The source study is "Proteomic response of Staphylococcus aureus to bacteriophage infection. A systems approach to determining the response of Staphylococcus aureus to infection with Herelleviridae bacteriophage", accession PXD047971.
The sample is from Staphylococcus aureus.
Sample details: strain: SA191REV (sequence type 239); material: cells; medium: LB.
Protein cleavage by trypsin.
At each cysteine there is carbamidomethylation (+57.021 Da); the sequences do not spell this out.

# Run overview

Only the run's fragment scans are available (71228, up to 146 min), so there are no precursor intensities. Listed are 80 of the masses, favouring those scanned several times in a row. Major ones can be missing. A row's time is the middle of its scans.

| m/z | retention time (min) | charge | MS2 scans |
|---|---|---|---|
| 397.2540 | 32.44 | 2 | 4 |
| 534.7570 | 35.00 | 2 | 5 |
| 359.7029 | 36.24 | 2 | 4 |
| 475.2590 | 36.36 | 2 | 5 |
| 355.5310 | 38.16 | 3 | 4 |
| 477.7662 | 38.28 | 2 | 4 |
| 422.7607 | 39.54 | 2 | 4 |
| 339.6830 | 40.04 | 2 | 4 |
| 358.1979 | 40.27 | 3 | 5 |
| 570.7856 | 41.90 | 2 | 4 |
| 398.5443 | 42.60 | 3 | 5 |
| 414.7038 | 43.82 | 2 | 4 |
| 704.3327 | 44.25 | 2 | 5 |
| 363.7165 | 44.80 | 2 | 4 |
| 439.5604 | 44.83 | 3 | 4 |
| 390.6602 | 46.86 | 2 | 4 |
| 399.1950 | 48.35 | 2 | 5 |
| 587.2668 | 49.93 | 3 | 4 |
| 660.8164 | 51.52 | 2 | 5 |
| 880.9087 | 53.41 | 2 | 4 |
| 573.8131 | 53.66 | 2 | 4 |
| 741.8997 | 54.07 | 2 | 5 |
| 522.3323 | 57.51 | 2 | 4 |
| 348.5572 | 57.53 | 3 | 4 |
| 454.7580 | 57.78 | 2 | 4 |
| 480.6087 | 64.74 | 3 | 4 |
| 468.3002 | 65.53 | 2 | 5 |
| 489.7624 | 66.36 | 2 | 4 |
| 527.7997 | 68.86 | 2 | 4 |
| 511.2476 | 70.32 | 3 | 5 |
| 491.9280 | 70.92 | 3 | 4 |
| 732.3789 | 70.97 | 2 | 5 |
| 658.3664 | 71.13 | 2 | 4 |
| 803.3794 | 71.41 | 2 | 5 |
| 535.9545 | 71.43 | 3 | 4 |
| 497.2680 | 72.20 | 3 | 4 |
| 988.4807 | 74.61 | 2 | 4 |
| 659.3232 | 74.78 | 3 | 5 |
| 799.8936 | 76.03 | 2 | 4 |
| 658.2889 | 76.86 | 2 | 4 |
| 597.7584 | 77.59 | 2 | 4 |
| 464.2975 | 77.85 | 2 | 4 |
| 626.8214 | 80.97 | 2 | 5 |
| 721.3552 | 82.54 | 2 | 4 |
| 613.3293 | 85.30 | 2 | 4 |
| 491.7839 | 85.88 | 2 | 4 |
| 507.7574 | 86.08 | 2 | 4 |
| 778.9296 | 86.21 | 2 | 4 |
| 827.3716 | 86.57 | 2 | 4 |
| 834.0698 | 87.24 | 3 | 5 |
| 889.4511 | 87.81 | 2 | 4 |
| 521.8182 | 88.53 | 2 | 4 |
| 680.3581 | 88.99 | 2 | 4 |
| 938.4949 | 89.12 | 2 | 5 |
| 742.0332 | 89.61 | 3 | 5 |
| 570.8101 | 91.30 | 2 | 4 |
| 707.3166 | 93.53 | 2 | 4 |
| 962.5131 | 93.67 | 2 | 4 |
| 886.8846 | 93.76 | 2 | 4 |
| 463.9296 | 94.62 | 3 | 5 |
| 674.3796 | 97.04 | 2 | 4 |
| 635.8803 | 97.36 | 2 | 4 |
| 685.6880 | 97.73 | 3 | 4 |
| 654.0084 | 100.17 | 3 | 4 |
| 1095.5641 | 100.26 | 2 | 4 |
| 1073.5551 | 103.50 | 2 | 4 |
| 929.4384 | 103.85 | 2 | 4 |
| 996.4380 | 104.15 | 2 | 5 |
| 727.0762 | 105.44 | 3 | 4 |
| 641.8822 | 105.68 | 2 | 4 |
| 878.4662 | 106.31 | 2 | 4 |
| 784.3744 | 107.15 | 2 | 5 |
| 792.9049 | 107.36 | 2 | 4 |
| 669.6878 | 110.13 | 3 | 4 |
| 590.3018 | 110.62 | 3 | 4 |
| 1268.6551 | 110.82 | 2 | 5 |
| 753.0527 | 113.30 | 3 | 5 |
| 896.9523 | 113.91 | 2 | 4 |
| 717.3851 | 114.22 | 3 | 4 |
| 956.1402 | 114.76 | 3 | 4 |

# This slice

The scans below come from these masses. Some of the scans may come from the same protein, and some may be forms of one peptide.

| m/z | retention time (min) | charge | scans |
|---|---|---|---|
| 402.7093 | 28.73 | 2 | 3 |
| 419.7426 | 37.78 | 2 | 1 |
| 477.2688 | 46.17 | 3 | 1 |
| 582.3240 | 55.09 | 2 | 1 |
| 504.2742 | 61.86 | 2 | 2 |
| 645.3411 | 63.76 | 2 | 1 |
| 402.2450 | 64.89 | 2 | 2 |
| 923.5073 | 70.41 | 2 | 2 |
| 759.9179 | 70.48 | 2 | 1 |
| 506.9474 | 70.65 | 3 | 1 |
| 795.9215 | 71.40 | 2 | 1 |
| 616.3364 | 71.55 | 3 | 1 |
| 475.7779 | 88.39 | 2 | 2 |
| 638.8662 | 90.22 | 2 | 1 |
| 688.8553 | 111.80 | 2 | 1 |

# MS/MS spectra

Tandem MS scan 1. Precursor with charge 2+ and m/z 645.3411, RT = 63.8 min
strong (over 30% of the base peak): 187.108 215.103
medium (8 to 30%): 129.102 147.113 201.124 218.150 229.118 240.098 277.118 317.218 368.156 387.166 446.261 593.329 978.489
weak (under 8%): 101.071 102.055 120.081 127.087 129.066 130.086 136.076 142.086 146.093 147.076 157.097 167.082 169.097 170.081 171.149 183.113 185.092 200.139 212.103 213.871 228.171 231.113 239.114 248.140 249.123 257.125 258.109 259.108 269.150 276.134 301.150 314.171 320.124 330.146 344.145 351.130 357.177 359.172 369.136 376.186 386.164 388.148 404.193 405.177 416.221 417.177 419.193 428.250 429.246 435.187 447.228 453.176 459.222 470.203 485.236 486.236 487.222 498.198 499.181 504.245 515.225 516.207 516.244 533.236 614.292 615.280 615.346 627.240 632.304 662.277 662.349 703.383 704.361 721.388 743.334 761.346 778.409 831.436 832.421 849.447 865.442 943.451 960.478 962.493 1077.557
Fragment matches: 101.071 -> immonium Q; 129.066 -> y1-H2O; 136.076 -> immonium Y; 147.076 -> y1; 187.108 -> a2; 215.103 -> b2; 301.150 -> y3; 429.246 -> y4; 435.187 -> internal PSYS; 615.346 -> y6; 662.349 -> internal PSYSVK; 778.409 -> y7; 865.442 -> y8; 962.493 -> y9
Hits: {"VDIPSYSVKPGQ": 0.99}
From: Small ribosomal subunit protein uS4 (rpsD, P66562)

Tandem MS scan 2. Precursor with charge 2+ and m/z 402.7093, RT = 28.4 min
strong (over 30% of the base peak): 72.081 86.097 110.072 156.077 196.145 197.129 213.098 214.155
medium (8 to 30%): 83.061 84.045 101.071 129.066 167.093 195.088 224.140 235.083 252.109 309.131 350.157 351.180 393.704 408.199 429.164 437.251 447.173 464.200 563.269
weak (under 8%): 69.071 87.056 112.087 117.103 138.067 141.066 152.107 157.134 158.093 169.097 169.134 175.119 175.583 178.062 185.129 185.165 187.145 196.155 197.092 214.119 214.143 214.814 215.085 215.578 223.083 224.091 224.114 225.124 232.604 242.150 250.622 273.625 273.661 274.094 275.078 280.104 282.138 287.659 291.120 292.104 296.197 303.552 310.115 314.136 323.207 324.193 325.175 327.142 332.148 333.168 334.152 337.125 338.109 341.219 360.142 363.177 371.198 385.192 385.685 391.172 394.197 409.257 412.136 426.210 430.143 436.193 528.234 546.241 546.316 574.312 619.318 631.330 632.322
Fragment matches: 72.081 -> immonium V; 84.045 -> immonium Q-NH3; 86.097 -> immonium L/I; 87.056 -> immonium N; 101.071 -> a1; 110.072 -> immonium H; 138.067 -> y1-H2O; 156.077 -> y1; 195.088 -> y2-H2O; 213.098 -> y2; 214.119 -> internal VN; 214.155 -> a2; 224.091 -> y4-NH3++; 224.114 -> internal NH-CO; 224.140 -> b2-H2O; 225.124 -> b2-NH3; 232.604 -> y4++; 242.150 -> b2; 252.109 -> internal NH; 273.625 -> y5-NH3++; 282.138 -> y5++; 287.659 -> b5-H2O++; 309.131 -> internal NHG; 323.207 -> b3-H2O; 324.193 -> b3-NH3; 325.175 -> b6++; 332.148 -> y3-H2O; 341.219 -> b3; 350.157 -> y3; 351.180 -> internal VNH; 393.704 -> precursor-H2O++; 394.197 -> precursor-NH3++; 408.199 -> internal VNHG; 437.251 -> b4-H2O; 447.173 -> y4-NH3; 464.200 -> y4; 546.241 -> y5-NH3; 563.269 -> y5; 574.312 -> b5-H2O; 631.330 -> b6-H2O; 632.322 -> b6-NH3
Hits: {"QLVNHGH": 0.95}
From: Small ribosomal subunit protein uS4 (rpsD, P66562)

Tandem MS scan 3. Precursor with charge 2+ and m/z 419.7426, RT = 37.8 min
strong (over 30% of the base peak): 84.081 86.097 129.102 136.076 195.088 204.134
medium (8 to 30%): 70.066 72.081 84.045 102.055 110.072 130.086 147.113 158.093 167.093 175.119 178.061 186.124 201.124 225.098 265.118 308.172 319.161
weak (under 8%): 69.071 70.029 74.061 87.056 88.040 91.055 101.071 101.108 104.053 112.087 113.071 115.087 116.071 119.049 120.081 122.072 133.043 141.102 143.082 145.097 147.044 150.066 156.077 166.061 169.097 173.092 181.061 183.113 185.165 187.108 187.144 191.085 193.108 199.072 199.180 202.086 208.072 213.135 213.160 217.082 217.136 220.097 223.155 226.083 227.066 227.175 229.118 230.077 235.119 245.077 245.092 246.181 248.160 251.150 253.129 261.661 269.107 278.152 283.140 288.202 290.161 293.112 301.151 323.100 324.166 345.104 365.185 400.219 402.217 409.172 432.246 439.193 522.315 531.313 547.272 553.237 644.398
Fragment matches: 72.081 -> immonium V; 84.081 -> immonium K-NH3; 86.097 -> immonium L/I; 88.040 -> immonium D; 101.108 -> immonium K; 110.072 -> immonium H; 129.102 -> y1-H2O; 130.086 -> y1-NH3; 147.113 -> y1; 167.093 -> a2; 186.124 -> y2-H2O; 187.108 -> y2-NH3; 195.088 -> b2; 204.134 -> y2; 290.161 -> b3-H2O; 301.151 -> y3-H2O; 308.172 -> b3; 319.161 -> y3; 400.219 -> y4-H2O; 531.313 -> y5; 644.398 -> y6
Hits: {"GHILVDGK": 0.95}
From: Small ribosomal subunit protein uS4 (rpsD, P66562)

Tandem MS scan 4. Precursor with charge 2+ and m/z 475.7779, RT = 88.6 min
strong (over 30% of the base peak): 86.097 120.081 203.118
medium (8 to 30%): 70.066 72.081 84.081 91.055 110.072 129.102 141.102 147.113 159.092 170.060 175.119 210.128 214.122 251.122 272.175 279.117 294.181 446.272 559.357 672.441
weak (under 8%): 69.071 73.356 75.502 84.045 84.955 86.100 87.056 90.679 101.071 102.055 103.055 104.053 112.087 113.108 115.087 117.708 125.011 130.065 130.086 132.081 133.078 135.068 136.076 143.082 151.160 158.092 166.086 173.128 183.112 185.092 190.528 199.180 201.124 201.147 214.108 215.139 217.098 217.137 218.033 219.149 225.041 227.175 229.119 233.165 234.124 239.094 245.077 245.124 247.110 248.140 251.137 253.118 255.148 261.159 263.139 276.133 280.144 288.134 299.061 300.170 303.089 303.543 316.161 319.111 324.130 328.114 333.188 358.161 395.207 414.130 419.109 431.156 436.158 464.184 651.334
Fragment matches: 86.097 -> immonium L/I; 104.053 -> immonium M; 112.087 -> immonium R-NH3; 120.081 -> immonium F; 158.092 -> y1-NH3; 175.119 -> y1; 245.124 -> y2-NH3; 251.122 -> a2; 279.117 -> b2; 316.161 -> y3-NH3; 333.188 -> y3; 446.272 -> y4; 559.357 -> y5; 672.441 -> y6
Hits: {"FMILLASR": 0.98}
From: Small ribosomal subunit protein uS4 (rpsD, P66562)

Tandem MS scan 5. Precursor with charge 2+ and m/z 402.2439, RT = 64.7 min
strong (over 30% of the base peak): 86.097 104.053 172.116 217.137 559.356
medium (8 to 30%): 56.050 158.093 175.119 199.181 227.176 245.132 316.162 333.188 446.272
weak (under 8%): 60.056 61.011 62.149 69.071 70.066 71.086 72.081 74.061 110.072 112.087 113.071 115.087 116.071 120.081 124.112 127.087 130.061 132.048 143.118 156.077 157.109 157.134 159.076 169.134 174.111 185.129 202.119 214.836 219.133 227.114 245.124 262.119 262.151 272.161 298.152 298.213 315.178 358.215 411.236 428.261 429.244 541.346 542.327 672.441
Compared with scan 4, the neutral mass is about 147.07 Da lighter. Shared peaks include scan 4's y1, y3, y4, y5 and y6.
Fragment matches: 86.097 -> immonium L/I; 104.053 -> immonium M; 112.087 -> immonium R-NH3; 157.109 -> y1-H2O; 157.134 -> internal LA-CO; 158.093 -> y1-NH3; 159.076 -> internal AS; 175.119 -> y1; 185.129 -> internal LA; 199.181 -> internal IL-CO; 217.137 -> a2; 227.176 -> internal IL; 245.124 -> y2-NH3; 245.132 -> b2; 262.151 -> y2; 272.161 -> internal LAS; 298.213 -> internal LLA; 315.178 -> y3-H2O; 316.162 -> y3-NH3; 333.188 -> y3; 358.215 -> b3; 428.261 -> y4-H2O; 429.244 -> y4-NH3; 446.272 -> y4; 541.346 -> y5-H2O; 559.356 -> y5; 672.441 -> y6
Hits: {"MILLASR": 0.99}
From: Small ribosomal subunit protein uS4 (rpsD, P66562)

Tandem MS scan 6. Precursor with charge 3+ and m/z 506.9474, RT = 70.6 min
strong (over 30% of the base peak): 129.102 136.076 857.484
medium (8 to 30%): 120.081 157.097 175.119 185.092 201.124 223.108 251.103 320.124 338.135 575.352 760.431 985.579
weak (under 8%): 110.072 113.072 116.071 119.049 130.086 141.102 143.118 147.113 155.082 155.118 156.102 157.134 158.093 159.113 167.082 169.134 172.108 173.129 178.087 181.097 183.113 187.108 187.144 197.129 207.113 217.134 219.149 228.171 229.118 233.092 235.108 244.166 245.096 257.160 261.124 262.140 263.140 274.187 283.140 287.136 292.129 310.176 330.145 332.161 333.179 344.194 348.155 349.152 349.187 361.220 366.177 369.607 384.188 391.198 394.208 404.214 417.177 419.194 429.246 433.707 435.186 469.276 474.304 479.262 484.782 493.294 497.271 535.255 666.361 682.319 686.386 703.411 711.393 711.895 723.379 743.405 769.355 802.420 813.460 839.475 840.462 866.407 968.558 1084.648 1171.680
Fragment matches: 136.076 -> immonium Y; 155.082 -> internal PG; 157.097 -> a2; 158.093 -> y1-NH3; 159.113 -> internal SV-CO; 167.082 -> b2-H2O; 172.108 -> y3-H2O++; 173.129 -> internal IS-CO; 175.119 -> y1; 183.113 -> internal IS-H2O; 185.092 -> b2; 187.108 -> internal SV; 201.124 -> internal IS; 223.108 -> internal SY-CO; 228.171 -> internal VK; 233.092 -> internal SY-H2O; 251.103 -> internal SY; 257.160 -> y2-NH3; 274.187 -> y2; 283.140 -> internal PGQ; 287.136 -> internal GQT; 320.124 -> internal SYS-H2O; 330.145 -> b3-H2O; 338.135 -> internal SYS; 344.194 -> y3-NH3; 348.155 -> b3; 361.220 -> y3; 384.188 -> internal PGQT; 417.177 -> b4-H2O; 429.246 -> y8++; 435.186 -> b4; 474.304 -> y4; 484.782 -> y9-NH3++; 493.294 -> y9++; 497.271 -> internal PGQTI; 575.352 -> y5; 686.386 -> y6-NH3; 703.411 -> y6; 711.393 -> y13++; 711.895 -> y13++ isotope; 743.405 -> y7-NH3; 760.431 -> y7; 839.475 -> y8-H2O; 840.462 -> y8-NH3; 857.484 -> y8; 968.558 -> y9-NH3; 985.579 -> y9; 1084.648 -> y10; 1171.680 -> y11
Hits: {"PSYSVKPGQTISVR": 0.99}
From: Small ribosomal subunit protein uS4 (rpsD, P66562)

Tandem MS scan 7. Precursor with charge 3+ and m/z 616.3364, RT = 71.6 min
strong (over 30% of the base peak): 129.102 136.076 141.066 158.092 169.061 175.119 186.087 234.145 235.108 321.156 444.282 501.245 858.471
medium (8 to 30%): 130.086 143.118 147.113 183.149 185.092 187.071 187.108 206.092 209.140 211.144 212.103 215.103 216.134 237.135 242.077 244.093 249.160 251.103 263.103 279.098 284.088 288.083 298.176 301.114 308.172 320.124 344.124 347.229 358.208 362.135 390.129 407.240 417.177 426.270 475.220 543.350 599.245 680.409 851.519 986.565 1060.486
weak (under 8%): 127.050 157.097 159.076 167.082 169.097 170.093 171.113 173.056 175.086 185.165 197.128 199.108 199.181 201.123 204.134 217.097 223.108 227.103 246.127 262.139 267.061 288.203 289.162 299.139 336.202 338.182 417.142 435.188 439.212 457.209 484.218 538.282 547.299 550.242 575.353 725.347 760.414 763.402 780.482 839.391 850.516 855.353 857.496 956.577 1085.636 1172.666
Compared with scan 1, this peptide measures about 557.32 Da heavier. Shared peaks include scan 1's b2. Moved by the same mass: that scan's y3 to 858.471 (y8 here), y4 to 986.565 (y9 here), y6 to 1172.666 (y11 here).
Fragment matches: 136.076 -> immonium Y; 158.092 -> y1-NH3; 175.119 -> y1; 187.108 -> a2; 215.103 -> b2; 298.176 -> internal IPS; 435.188 -> internal PSYS; 575.353 -> y5; 760.414 -> y14++; 858.471 -> y8; 986.565 -> y9; 1085.636 -> y10; 1172.666 -> y11
Hits: {"VDIPSYSVKPGQ[+0.9840]TISVR": 0.95}
From: Small ribosomal subunit protein uS4 (rpsD, P66562)

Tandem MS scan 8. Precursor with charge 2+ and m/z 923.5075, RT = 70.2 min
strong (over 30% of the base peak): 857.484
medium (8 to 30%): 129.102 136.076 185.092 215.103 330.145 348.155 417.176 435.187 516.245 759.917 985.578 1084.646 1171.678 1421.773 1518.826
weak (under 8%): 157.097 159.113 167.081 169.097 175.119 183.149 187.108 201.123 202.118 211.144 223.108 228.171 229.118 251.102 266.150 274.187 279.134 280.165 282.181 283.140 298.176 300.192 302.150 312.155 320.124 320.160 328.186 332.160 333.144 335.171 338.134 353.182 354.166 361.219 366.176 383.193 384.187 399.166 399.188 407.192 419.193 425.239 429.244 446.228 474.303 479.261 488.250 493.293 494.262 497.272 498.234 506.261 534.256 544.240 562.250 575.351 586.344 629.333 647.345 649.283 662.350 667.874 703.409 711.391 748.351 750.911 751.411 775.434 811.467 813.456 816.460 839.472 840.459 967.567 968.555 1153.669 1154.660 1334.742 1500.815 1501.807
Against scan 7, this peptide measures about 0.99 Da lighter. The peaks in common include that scan's b2, y1 and y5. Shifted by that mass, divided by the ion's charge: scan 7's y8 to 857.484, y9 to 985.578, y10 to 1084.646, y11 to 1171.678, y14++ to 759.917.
Fragment matches: 136.076 -> immonium Y; 157.097 -> internal PS-CO; 167.081 -> internal PS-H2O; 175.119 -> y1; 183.149 -> internal IP-CO; 185.092 -> internal PS; 187.108 -> a2; 201.123 -> internal IS; 211.144 -> internal IP; 215.103 -> b2; 223.108 -> internal SY-CO; 228.171 -> internal VK; 229.118 -> internal DI; 251.102 -> internal SY; 274.187 -> y2; 280.165 -> internal IPS-H2O; 283.140 -> internal PGQ; 298.176 -> internal IPS; 300.192 -> a3; 320.124 -> internal SYS-H2O; 328.186 -> b3; 330.145 -> internal PSY-H2O; 338.134 -> internal SYS; 348.155 -> internal PSY; 361.219 -> y3; 384.187 -> internal PGQT; 425.239 -> b4; 429.244 -> y8++; 435.187 -> internal PSYS; 474.303 -> y4; 493.293 -> y9++; 494.262 -> b5-H2O; 497.272 -> internal PGQTI; 534.256 -> internal PSYSV; 575.351 -> y5; 586.344 -> y11++; 662.350 -> internal PSYSVK; 667.874 -> y12++; 703.409 -> y6; 711.391 -> y13++; 750.911 -> y14-H2O++; 751.411 -> y14-H2O++ isotope; 759.917 -> y14++; 816.460 -> y15++; 839.472 -> y8-H2O; 840.459 -> y8-NH3; 857.484 -> y8; 967.567 -> y9-H2O; 968.555 -> y9-NH3; 985.578 -> y9; 1084.646 -> y10; 1153.669 -> y11-H2O; 1154.660 -> y11-NH3; 1171.678 -> y11; 1334.742 -> y12; 1421.773 -> y13; 1500.815 -> y14-H2O; 1501.807 -> y14-NH3; 1518.826 -> y14
Hits: {"VDIPSYSVKPGQTISVR": 0.99}
From: Small ribosomal subunit protein uS4 (rpsD, P66562)

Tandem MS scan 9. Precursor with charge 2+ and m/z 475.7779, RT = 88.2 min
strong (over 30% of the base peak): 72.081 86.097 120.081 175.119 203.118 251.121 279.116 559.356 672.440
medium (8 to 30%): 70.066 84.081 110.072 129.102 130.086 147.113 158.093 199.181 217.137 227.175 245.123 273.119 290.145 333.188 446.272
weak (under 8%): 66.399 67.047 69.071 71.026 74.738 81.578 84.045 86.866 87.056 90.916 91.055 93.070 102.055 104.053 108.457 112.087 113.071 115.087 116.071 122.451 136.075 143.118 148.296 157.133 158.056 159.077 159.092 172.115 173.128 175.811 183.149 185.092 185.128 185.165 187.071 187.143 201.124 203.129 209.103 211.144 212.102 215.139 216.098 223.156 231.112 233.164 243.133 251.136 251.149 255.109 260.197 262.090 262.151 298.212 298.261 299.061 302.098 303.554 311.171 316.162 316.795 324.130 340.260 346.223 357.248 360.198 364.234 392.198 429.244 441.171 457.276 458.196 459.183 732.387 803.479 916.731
Same precursor as scan 4 and at about the same time. The peaks in common include scan 4's b2, y1, y3, y4, y5 and y6.
Fragment matches: 86.097 -> immonium L/I; 104.053 -> immonium M; 112.087 -> immonium R-NH3; 120.081 -> immonium F; 157.133 -> internal LA-CO; 158.093 -> y1-NH3; 159.077 -> internal AS; 175.119 -> y1; 185.128 -> internal LA; 199.181 -> internal IL-CO; 227.175 -> internal IL; 245.123 -> y2-NH3; 251.121 -> a2; 262.151 -> y2; 279.116 -> b2; 298.212 -> internal LLA; 316.162 -> y3-NH3; 333.188 -> y3; 340.260 -> internal ILL; 392.198 -> b3; 429.244 -> y4-NH3; 446.272 -> y4; 559.356 -> y5; 672.440 -> y6; 803.479 -> y7
Hits: {"FMILLASR": 0.99}
From: Small ribosomal subunit protein uS4 (rpsD, P66562)

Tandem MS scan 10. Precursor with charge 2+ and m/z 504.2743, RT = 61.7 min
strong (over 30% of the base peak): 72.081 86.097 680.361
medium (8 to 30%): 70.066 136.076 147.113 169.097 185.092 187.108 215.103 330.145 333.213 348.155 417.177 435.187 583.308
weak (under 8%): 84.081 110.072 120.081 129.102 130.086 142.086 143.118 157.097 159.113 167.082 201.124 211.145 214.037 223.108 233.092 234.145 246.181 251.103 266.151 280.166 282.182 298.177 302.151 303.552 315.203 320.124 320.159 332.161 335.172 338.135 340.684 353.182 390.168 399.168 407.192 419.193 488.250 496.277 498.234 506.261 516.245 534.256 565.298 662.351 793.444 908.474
Against scan 1, the neutral mass is about 282.13 Da lighter. Recurring here: scan 1's b2. Moved by the same mass: scan 1's y4 to 147.113 (y1 here), y6 to 333.213 (y3 here), y7 to 496.277 (y4 here), y8 to 583.308 (y5 here), y9 to 680.361 (y6 here).
Fragment matches: 70.066 -> immonium P; 72.081 -> immonium V; 84.081 -> immonium K-NH3; 86.097 -> immonium L/I; 129.102 -> y1-H2O; 130.086 -> y1-NH3; 136.076 -> immonium Y; 147.113 -> y1; 157.097 -> internal PS-CO; 167.082 -> internal PS-H2O; 185.092 -> internal PS; 187.108 -> a2; 211.145 -> internal IP; 215.103 -> b2; 223.108 -> internal SY-CO; 233.092 -> internal SY-H2O; 246.181 -> y2; 251.103 -> internal SY; 280.166 -> internal IPS-H2O; 298.177 -> internal IPS; 315.203 -> y3-H2O; 320.124 -> internal SYS-H2O; 330.145 -> internal PSY-H2O; 333.213 -> y3; 338.135 -> internal SYS; 340.684 -> y6++; 348.155 -> internal PSY; 435.187 -> internal PSYS; 496.277 -> y4; 534.256 -> internal PSYSV; 565.298 -> y5-H2O; 583.308 -> y5; 662.351 -> y6-H2O; 680.361 -> y6; 793.444 -> y7; 908.474 -> y8
Hits: {"VDIPSYSVK": 0.99}
From: Small ribosomal subunit protein uS4 (rpsD, P66562)

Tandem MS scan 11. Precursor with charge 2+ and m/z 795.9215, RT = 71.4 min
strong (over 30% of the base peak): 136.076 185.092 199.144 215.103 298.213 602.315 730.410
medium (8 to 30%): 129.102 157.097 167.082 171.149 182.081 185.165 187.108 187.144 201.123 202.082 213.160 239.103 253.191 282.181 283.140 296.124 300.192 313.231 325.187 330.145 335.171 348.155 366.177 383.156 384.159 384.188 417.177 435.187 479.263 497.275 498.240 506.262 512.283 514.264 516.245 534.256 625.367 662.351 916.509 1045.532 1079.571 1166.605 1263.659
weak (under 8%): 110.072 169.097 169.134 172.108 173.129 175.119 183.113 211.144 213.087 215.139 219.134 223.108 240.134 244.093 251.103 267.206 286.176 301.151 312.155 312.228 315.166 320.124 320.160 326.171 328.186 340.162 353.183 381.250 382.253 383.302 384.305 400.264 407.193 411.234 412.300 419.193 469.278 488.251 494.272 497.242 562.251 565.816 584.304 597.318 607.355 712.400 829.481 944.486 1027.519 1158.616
Compared with scan 8, the neutral mass is about 255.17 Da lighter. Shared peaks include scan 8's b2 and b3. Shifted by that mass: scan 8's y4 to 219.134 (y2 here), y8 to 602.315 (y6 here), y9 to 730.410 (y7 here), y10 to 829.481 (y8 here), y11 to 916.509 (y9 here).
Fragment matches: 136.076 -> immonium Y; 187.108 -> a2; 201.123 -> y2-H2O; 215.103 -> b2; 219.134 -> y2; 283.140 -> internal PGQ; 300.192 -> a3; 326.171 -> internal DIP; 328.186 -> b3; 330.145 -> internal PSY-H2O; 348.155 -> internal PSY; 384.188 -> internal PGQT; 411.234 -> internal KPGQ; 435.187 -> internal PSYS; 497.275 -> internal PGQTI; 534.256 -> internal PSYSV; 584.304 -> y6-H2O; 602.315 -> y6; 662.351 -> internal PSYSVK; 712.400 -> y7-H2O; 730.410 -> y7; 829.481 -> y8; 916.509 -> y9; 1079.571 -> y10; 1166.605 -> y11; 1263.659 -> y12
Hits: {"VDIPSYSVKPGQTIS": 0.99}
From: Small ribosomal subunit protein uS4 (rpsD, P66562)

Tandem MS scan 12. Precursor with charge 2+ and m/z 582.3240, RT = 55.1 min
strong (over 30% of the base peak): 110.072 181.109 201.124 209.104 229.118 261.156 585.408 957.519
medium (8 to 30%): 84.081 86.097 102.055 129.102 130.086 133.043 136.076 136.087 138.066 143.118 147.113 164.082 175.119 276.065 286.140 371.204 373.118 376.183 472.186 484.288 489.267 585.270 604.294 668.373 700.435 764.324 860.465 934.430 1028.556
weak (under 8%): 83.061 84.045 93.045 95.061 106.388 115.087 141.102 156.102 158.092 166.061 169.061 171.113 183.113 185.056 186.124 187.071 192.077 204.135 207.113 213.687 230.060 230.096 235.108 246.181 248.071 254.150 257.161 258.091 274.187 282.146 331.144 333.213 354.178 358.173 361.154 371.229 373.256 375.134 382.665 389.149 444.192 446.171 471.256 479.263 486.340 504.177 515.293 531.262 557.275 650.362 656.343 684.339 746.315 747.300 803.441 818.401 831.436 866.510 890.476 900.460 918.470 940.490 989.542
Relative to scan 10, the neutral mass is about 156.10 Da heavier. Shared peaks include that scan's y1, y2 and y3. Shifted by that mass: scan 10's b2 to 371.204 (b3 here).
Fragment matches: 84.081 -> immonium K-NH3; 86.097 -> immonium L/I; 129.102 -> y1-H2O; 130.086 -> y1-NH3; 136.076 -> immonium Y; 147.113 -> y1; 246.181 -> y2; 333.213 -> y3; 354.178 -> b3-NH3; 371.204 -> b3; 484.288 -> b4; 650.362 -> b6-H2O; 668.373 -> b6; 803.441 -> a7; 831.436 -> b7; 890.476 -> a8; 900.460 -> b8-H2O; 918.470 -> b8
Hits: {"RVDIPSYSVK": 0.85}
From: Small ribosomal subunit protein uS4 (rpsD, P66562)

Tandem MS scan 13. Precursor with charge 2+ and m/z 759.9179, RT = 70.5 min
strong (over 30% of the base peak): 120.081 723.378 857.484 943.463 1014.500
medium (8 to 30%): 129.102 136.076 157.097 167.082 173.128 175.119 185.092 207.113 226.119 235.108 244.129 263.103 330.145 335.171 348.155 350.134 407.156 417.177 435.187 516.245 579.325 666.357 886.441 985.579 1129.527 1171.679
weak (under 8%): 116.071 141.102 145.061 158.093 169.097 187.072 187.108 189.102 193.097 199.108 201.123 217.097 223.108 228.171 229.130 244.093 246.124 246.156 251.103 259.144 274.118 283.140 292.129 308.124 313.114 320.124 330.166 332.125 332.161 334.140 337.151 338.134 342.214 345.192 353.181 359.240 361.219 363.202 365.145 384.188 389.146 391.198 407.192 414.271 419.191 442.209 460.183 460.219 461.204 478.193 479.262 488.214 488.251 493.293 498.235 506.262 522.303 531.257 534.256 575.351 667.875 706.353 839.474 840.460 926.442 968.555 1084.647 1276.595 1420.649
Same neutral mass as scan 6, at another charge and at about the same time. The peaks in common include scan 6's y1, y3, y5, y8, y9, y9++, y10 and y11.
Fragment matches: 136.076 -> immonium Y; 157.097 -> a2; 158.093 -> y1-NH3; 167.082 -> b2-H2O; 175.119 -> y1; 185.092 -> b2; 283.140 -> internal PGQ; 320.124 -> internal SYS-H2O; 330.145 -> b3-H2O; 338.134 -> internal SYS; 348.155 -> b3; 361.219 -> y3; 384.188 -> internal PGQT; 407.192 -> a4; 417.177 -> b4-H2O; 435.187 -> b4; 493.293 -> y9++; 506.262 -> a5; 516.245 -> b5-H2O; 534.256 -> b5; 575.351 -> y5; 667.875 -> y12++; 839.474 -> y8-H2O; 840.460 -> y8-NH3; 857.484 -> y8; 968.555 -> y9-NH3; 985.579 -> y9; 1084.647 -> y10; 1171.679 -> y11
Hits: {"PSYSVKPGQTISVR": 0.99}
From: Small ribosomal subunit protein uS4 (rpsD, P66562)

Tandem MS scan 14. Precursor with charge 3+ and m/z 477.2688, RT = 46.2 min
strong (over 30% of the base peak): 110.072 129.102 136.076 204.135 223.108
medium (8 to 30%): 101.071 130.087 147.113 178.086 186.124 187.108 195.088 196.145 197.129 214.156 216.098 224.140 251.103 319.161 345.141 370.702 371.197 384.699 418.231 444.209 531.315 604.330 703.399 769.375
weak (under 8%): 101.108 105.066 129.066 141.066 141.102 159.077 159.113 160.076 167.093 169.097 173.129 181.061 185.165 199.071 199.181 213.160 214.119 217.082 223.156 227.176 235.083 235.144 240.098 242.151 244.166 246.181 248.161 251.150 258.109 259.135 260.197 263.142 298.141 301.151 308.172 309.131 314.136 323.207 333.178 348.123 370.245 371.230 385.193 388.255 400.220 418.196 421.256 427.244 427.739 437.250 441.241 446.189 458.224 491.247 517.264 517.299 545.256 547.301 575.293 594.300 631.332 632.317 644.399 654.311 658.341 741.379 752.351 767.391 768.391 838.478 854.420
Relative to scan 3, this peptide measures about 591.31 Da heavier. Shared peaks include that scan's y1, y2, y3, y5 and y6.
Fragment matches: 101.071 -> a1; 101.108 -> immonium K; 110.072 -> immonium H; 129.102 -> y1-H2O; 130.087 -> y1-NH3; 147.113 -> y1; 186.124 -> y2-H2O; 187.108 -> y2-NH3; 204.135 -> y2; 214.156 -> a2; 224.140 -> b2-H2O; 242.151 -> b2; 301.151 -> y3-H2O; 308.172 -> internal GHI; 309.131 -> internal NHG; 319.161 -> y3; 323.207 -> b3-H2O; 384.699 -> b7-H2O++; 385.193 -> b7-NH3++; 400.220 -> y4-H2O; 418.231 -> y4; 421.256 -> internal GHIL; 437.250 -> b4-H2O; 441.241 -> b8-H2O++; 446.189 -> internal NHGH; 531.315 -> y5; 575.293 -> b5-NH3; 631.332 -> b6-H2O; 632.317 -> b6-NH3; 644.399 -> y6; 768.391 -> b7-H2O; 769.375 -> b7-NH3; 838.478 -> y8
Hits: {"QLVNHGHILVDGK": 0.99}
From: Small ribosomal subunit protein uS4 (rpsD, P66562)

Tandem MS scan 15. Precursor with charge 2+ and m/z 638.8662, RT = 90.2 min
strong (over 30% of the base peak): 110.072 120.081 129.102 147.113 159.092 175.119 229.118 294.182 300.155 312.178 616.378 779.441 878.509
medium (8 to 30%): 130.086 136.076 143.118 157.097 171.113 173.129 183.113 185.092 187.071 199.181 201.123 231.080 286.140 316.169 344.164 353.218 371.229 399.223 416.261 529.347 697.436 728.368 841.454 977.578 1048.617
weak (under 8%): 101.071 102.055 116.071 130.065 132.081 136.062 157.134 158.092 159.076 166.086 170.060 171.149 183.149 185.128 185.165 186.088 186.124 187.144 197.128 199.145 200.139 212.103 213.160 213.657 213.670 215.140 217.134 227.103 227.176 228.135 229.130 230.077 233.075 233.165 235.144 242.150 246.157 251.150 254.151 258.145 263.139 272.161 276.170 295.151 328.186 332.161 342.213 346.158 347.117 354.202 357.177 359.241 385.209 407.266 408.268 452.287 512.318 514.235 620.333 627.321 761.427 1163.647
Fragment matches: 136.076 -> immonium Y; 158.092 -> y1-NH3; 175.119 -> y1; 201.123 -> a2; 229.118 -> b2; 229.130 -> y2-NH3; 242.150 -> internal GLA; 246.157 -> y2; 258.145 -> internal SLG; 272.161 -> a3; 286.140 -> internal DAV; 300.155 -> b3; 342.213 -> y3-NH3; 359.241 -> y3; 371.229 -> a4; 385.209 -> internal DAVV; 399.223 -> b4; 416.261 -> y4; 512.318 -> y5-NH3; 529.347 -> y5; 616.378 -> y6; 761.427 -> y7-H2O; 779.441 -> y7; 878.509 -> y8; 977.578 -> y9; 1048.617 -> y10; 1163.647 -> y11
Hits: {"LDAVVYSLGLAR": 0.99}
From: Small ribosomal subunit protein uS4 (rpsD, P66562)
Probable co-eluting peptide: WCASAGLDNVITLSDHR, 3+, precursor 638.98. Ions: 312.178 -> y2; 347.117 -> b2; 514.235 -> y4; 627.321 -> y5; 728.368 -> y6; 841.454 -> y7

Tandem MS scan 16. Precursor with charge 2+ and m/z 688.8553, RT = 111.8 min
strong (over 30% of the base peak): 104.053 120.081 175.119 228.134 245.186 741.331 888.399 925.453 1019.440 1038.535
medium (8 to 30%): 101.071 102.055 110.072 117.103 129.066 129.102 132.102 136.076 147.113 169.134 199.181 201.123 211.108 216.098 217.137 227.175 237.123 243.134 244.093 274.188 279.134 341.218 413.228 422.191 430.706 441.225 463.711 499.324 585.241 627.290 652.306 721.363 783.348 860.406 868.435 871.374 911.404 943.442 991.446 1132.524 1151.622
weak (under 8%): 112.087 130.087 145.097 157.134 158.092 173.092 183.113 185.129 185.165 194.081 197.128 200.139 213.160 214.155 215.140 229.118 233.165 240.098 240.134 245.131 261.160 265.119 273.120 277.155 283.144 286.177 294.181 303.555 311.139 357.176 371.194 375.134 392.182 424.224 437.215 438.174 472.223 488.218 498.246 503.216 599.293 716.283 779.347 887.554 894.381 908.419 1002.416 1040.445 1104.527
Fragment matches: 102.055 -> immonium E; 104.053 -> immonium M; 110.072 -> immonium H; 120.081 -> immonium F; 132.102 -> y1; 227.175 -> y2-H2O; 245.186 -> y2; 413.228 -> a4; 438.174 -> internal HGEN; 441.225 -> b4; 498.246 -> b5; 599.293 -> a6; 627.290 -> b6; 741.331 -> b7; 860.406 -> a8; 871.374 -> b8-NH3; 888.399 -> b8; 991.446 -> a9; 1002.416 -> b9-NH3; 1019.440 -> b9; 1104.527 -> a10; 1132.524 -> b10
Hits: {"FGVHGENFMILL": 0.99}
From: Small ribosomal subunit protein uS4 (rpsD, P66562)

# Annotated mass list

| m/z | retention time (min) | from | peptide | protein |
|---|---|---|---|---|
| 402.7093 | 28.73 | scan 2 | QLVNHGH | rpsD |
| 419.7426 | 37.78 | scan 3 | GHILVDGK | rpsD |
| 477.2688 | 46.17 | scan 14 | QLVNHGHILVDGK | rpsD |
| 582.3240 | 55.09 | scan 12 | RVDIPSYSVK | rpsD |
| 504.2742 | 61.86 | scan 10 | VDIPSYSVK | rpsD |
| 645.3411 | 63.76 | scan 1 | VDIPSYSVKPGQ | rpsD |
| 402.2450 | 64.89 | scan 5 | MILLASR | rpsD |
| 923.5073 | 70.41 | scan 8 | VDIPSYSVKPGQTISVR | rpsD |
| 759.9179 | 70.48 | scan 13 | PSYSVKPGQTISVR | rpsD |
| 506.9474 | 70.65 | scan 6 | PSYSVKPGQTISVR | rpsD |
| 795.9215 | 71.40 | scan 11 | VDIPSYSVKPGQTIS | rpsD |
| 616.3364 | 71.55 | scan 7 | VDIPSYSVKPGQ[+0.9840]TISVR | rpsD |
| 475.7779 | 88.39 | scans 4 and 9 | FMILLASR | rpsD |
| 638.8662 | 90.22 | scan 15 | LDAVVYSLGLAR | rpsD |
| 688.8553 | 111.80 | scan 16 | FGVHGENFMILL | rpsD |

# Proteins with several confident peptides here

- Scans 1, 2, 3, 4, 5, 6, 7, 8, 9, 10, 11, 12, 13, 14, 15 and 16: 13 peptides of Small ribosomal subunit protein uS4 (rpsD, P66562). These scans cover residues 79-105 and 112-142 of its 200 residues.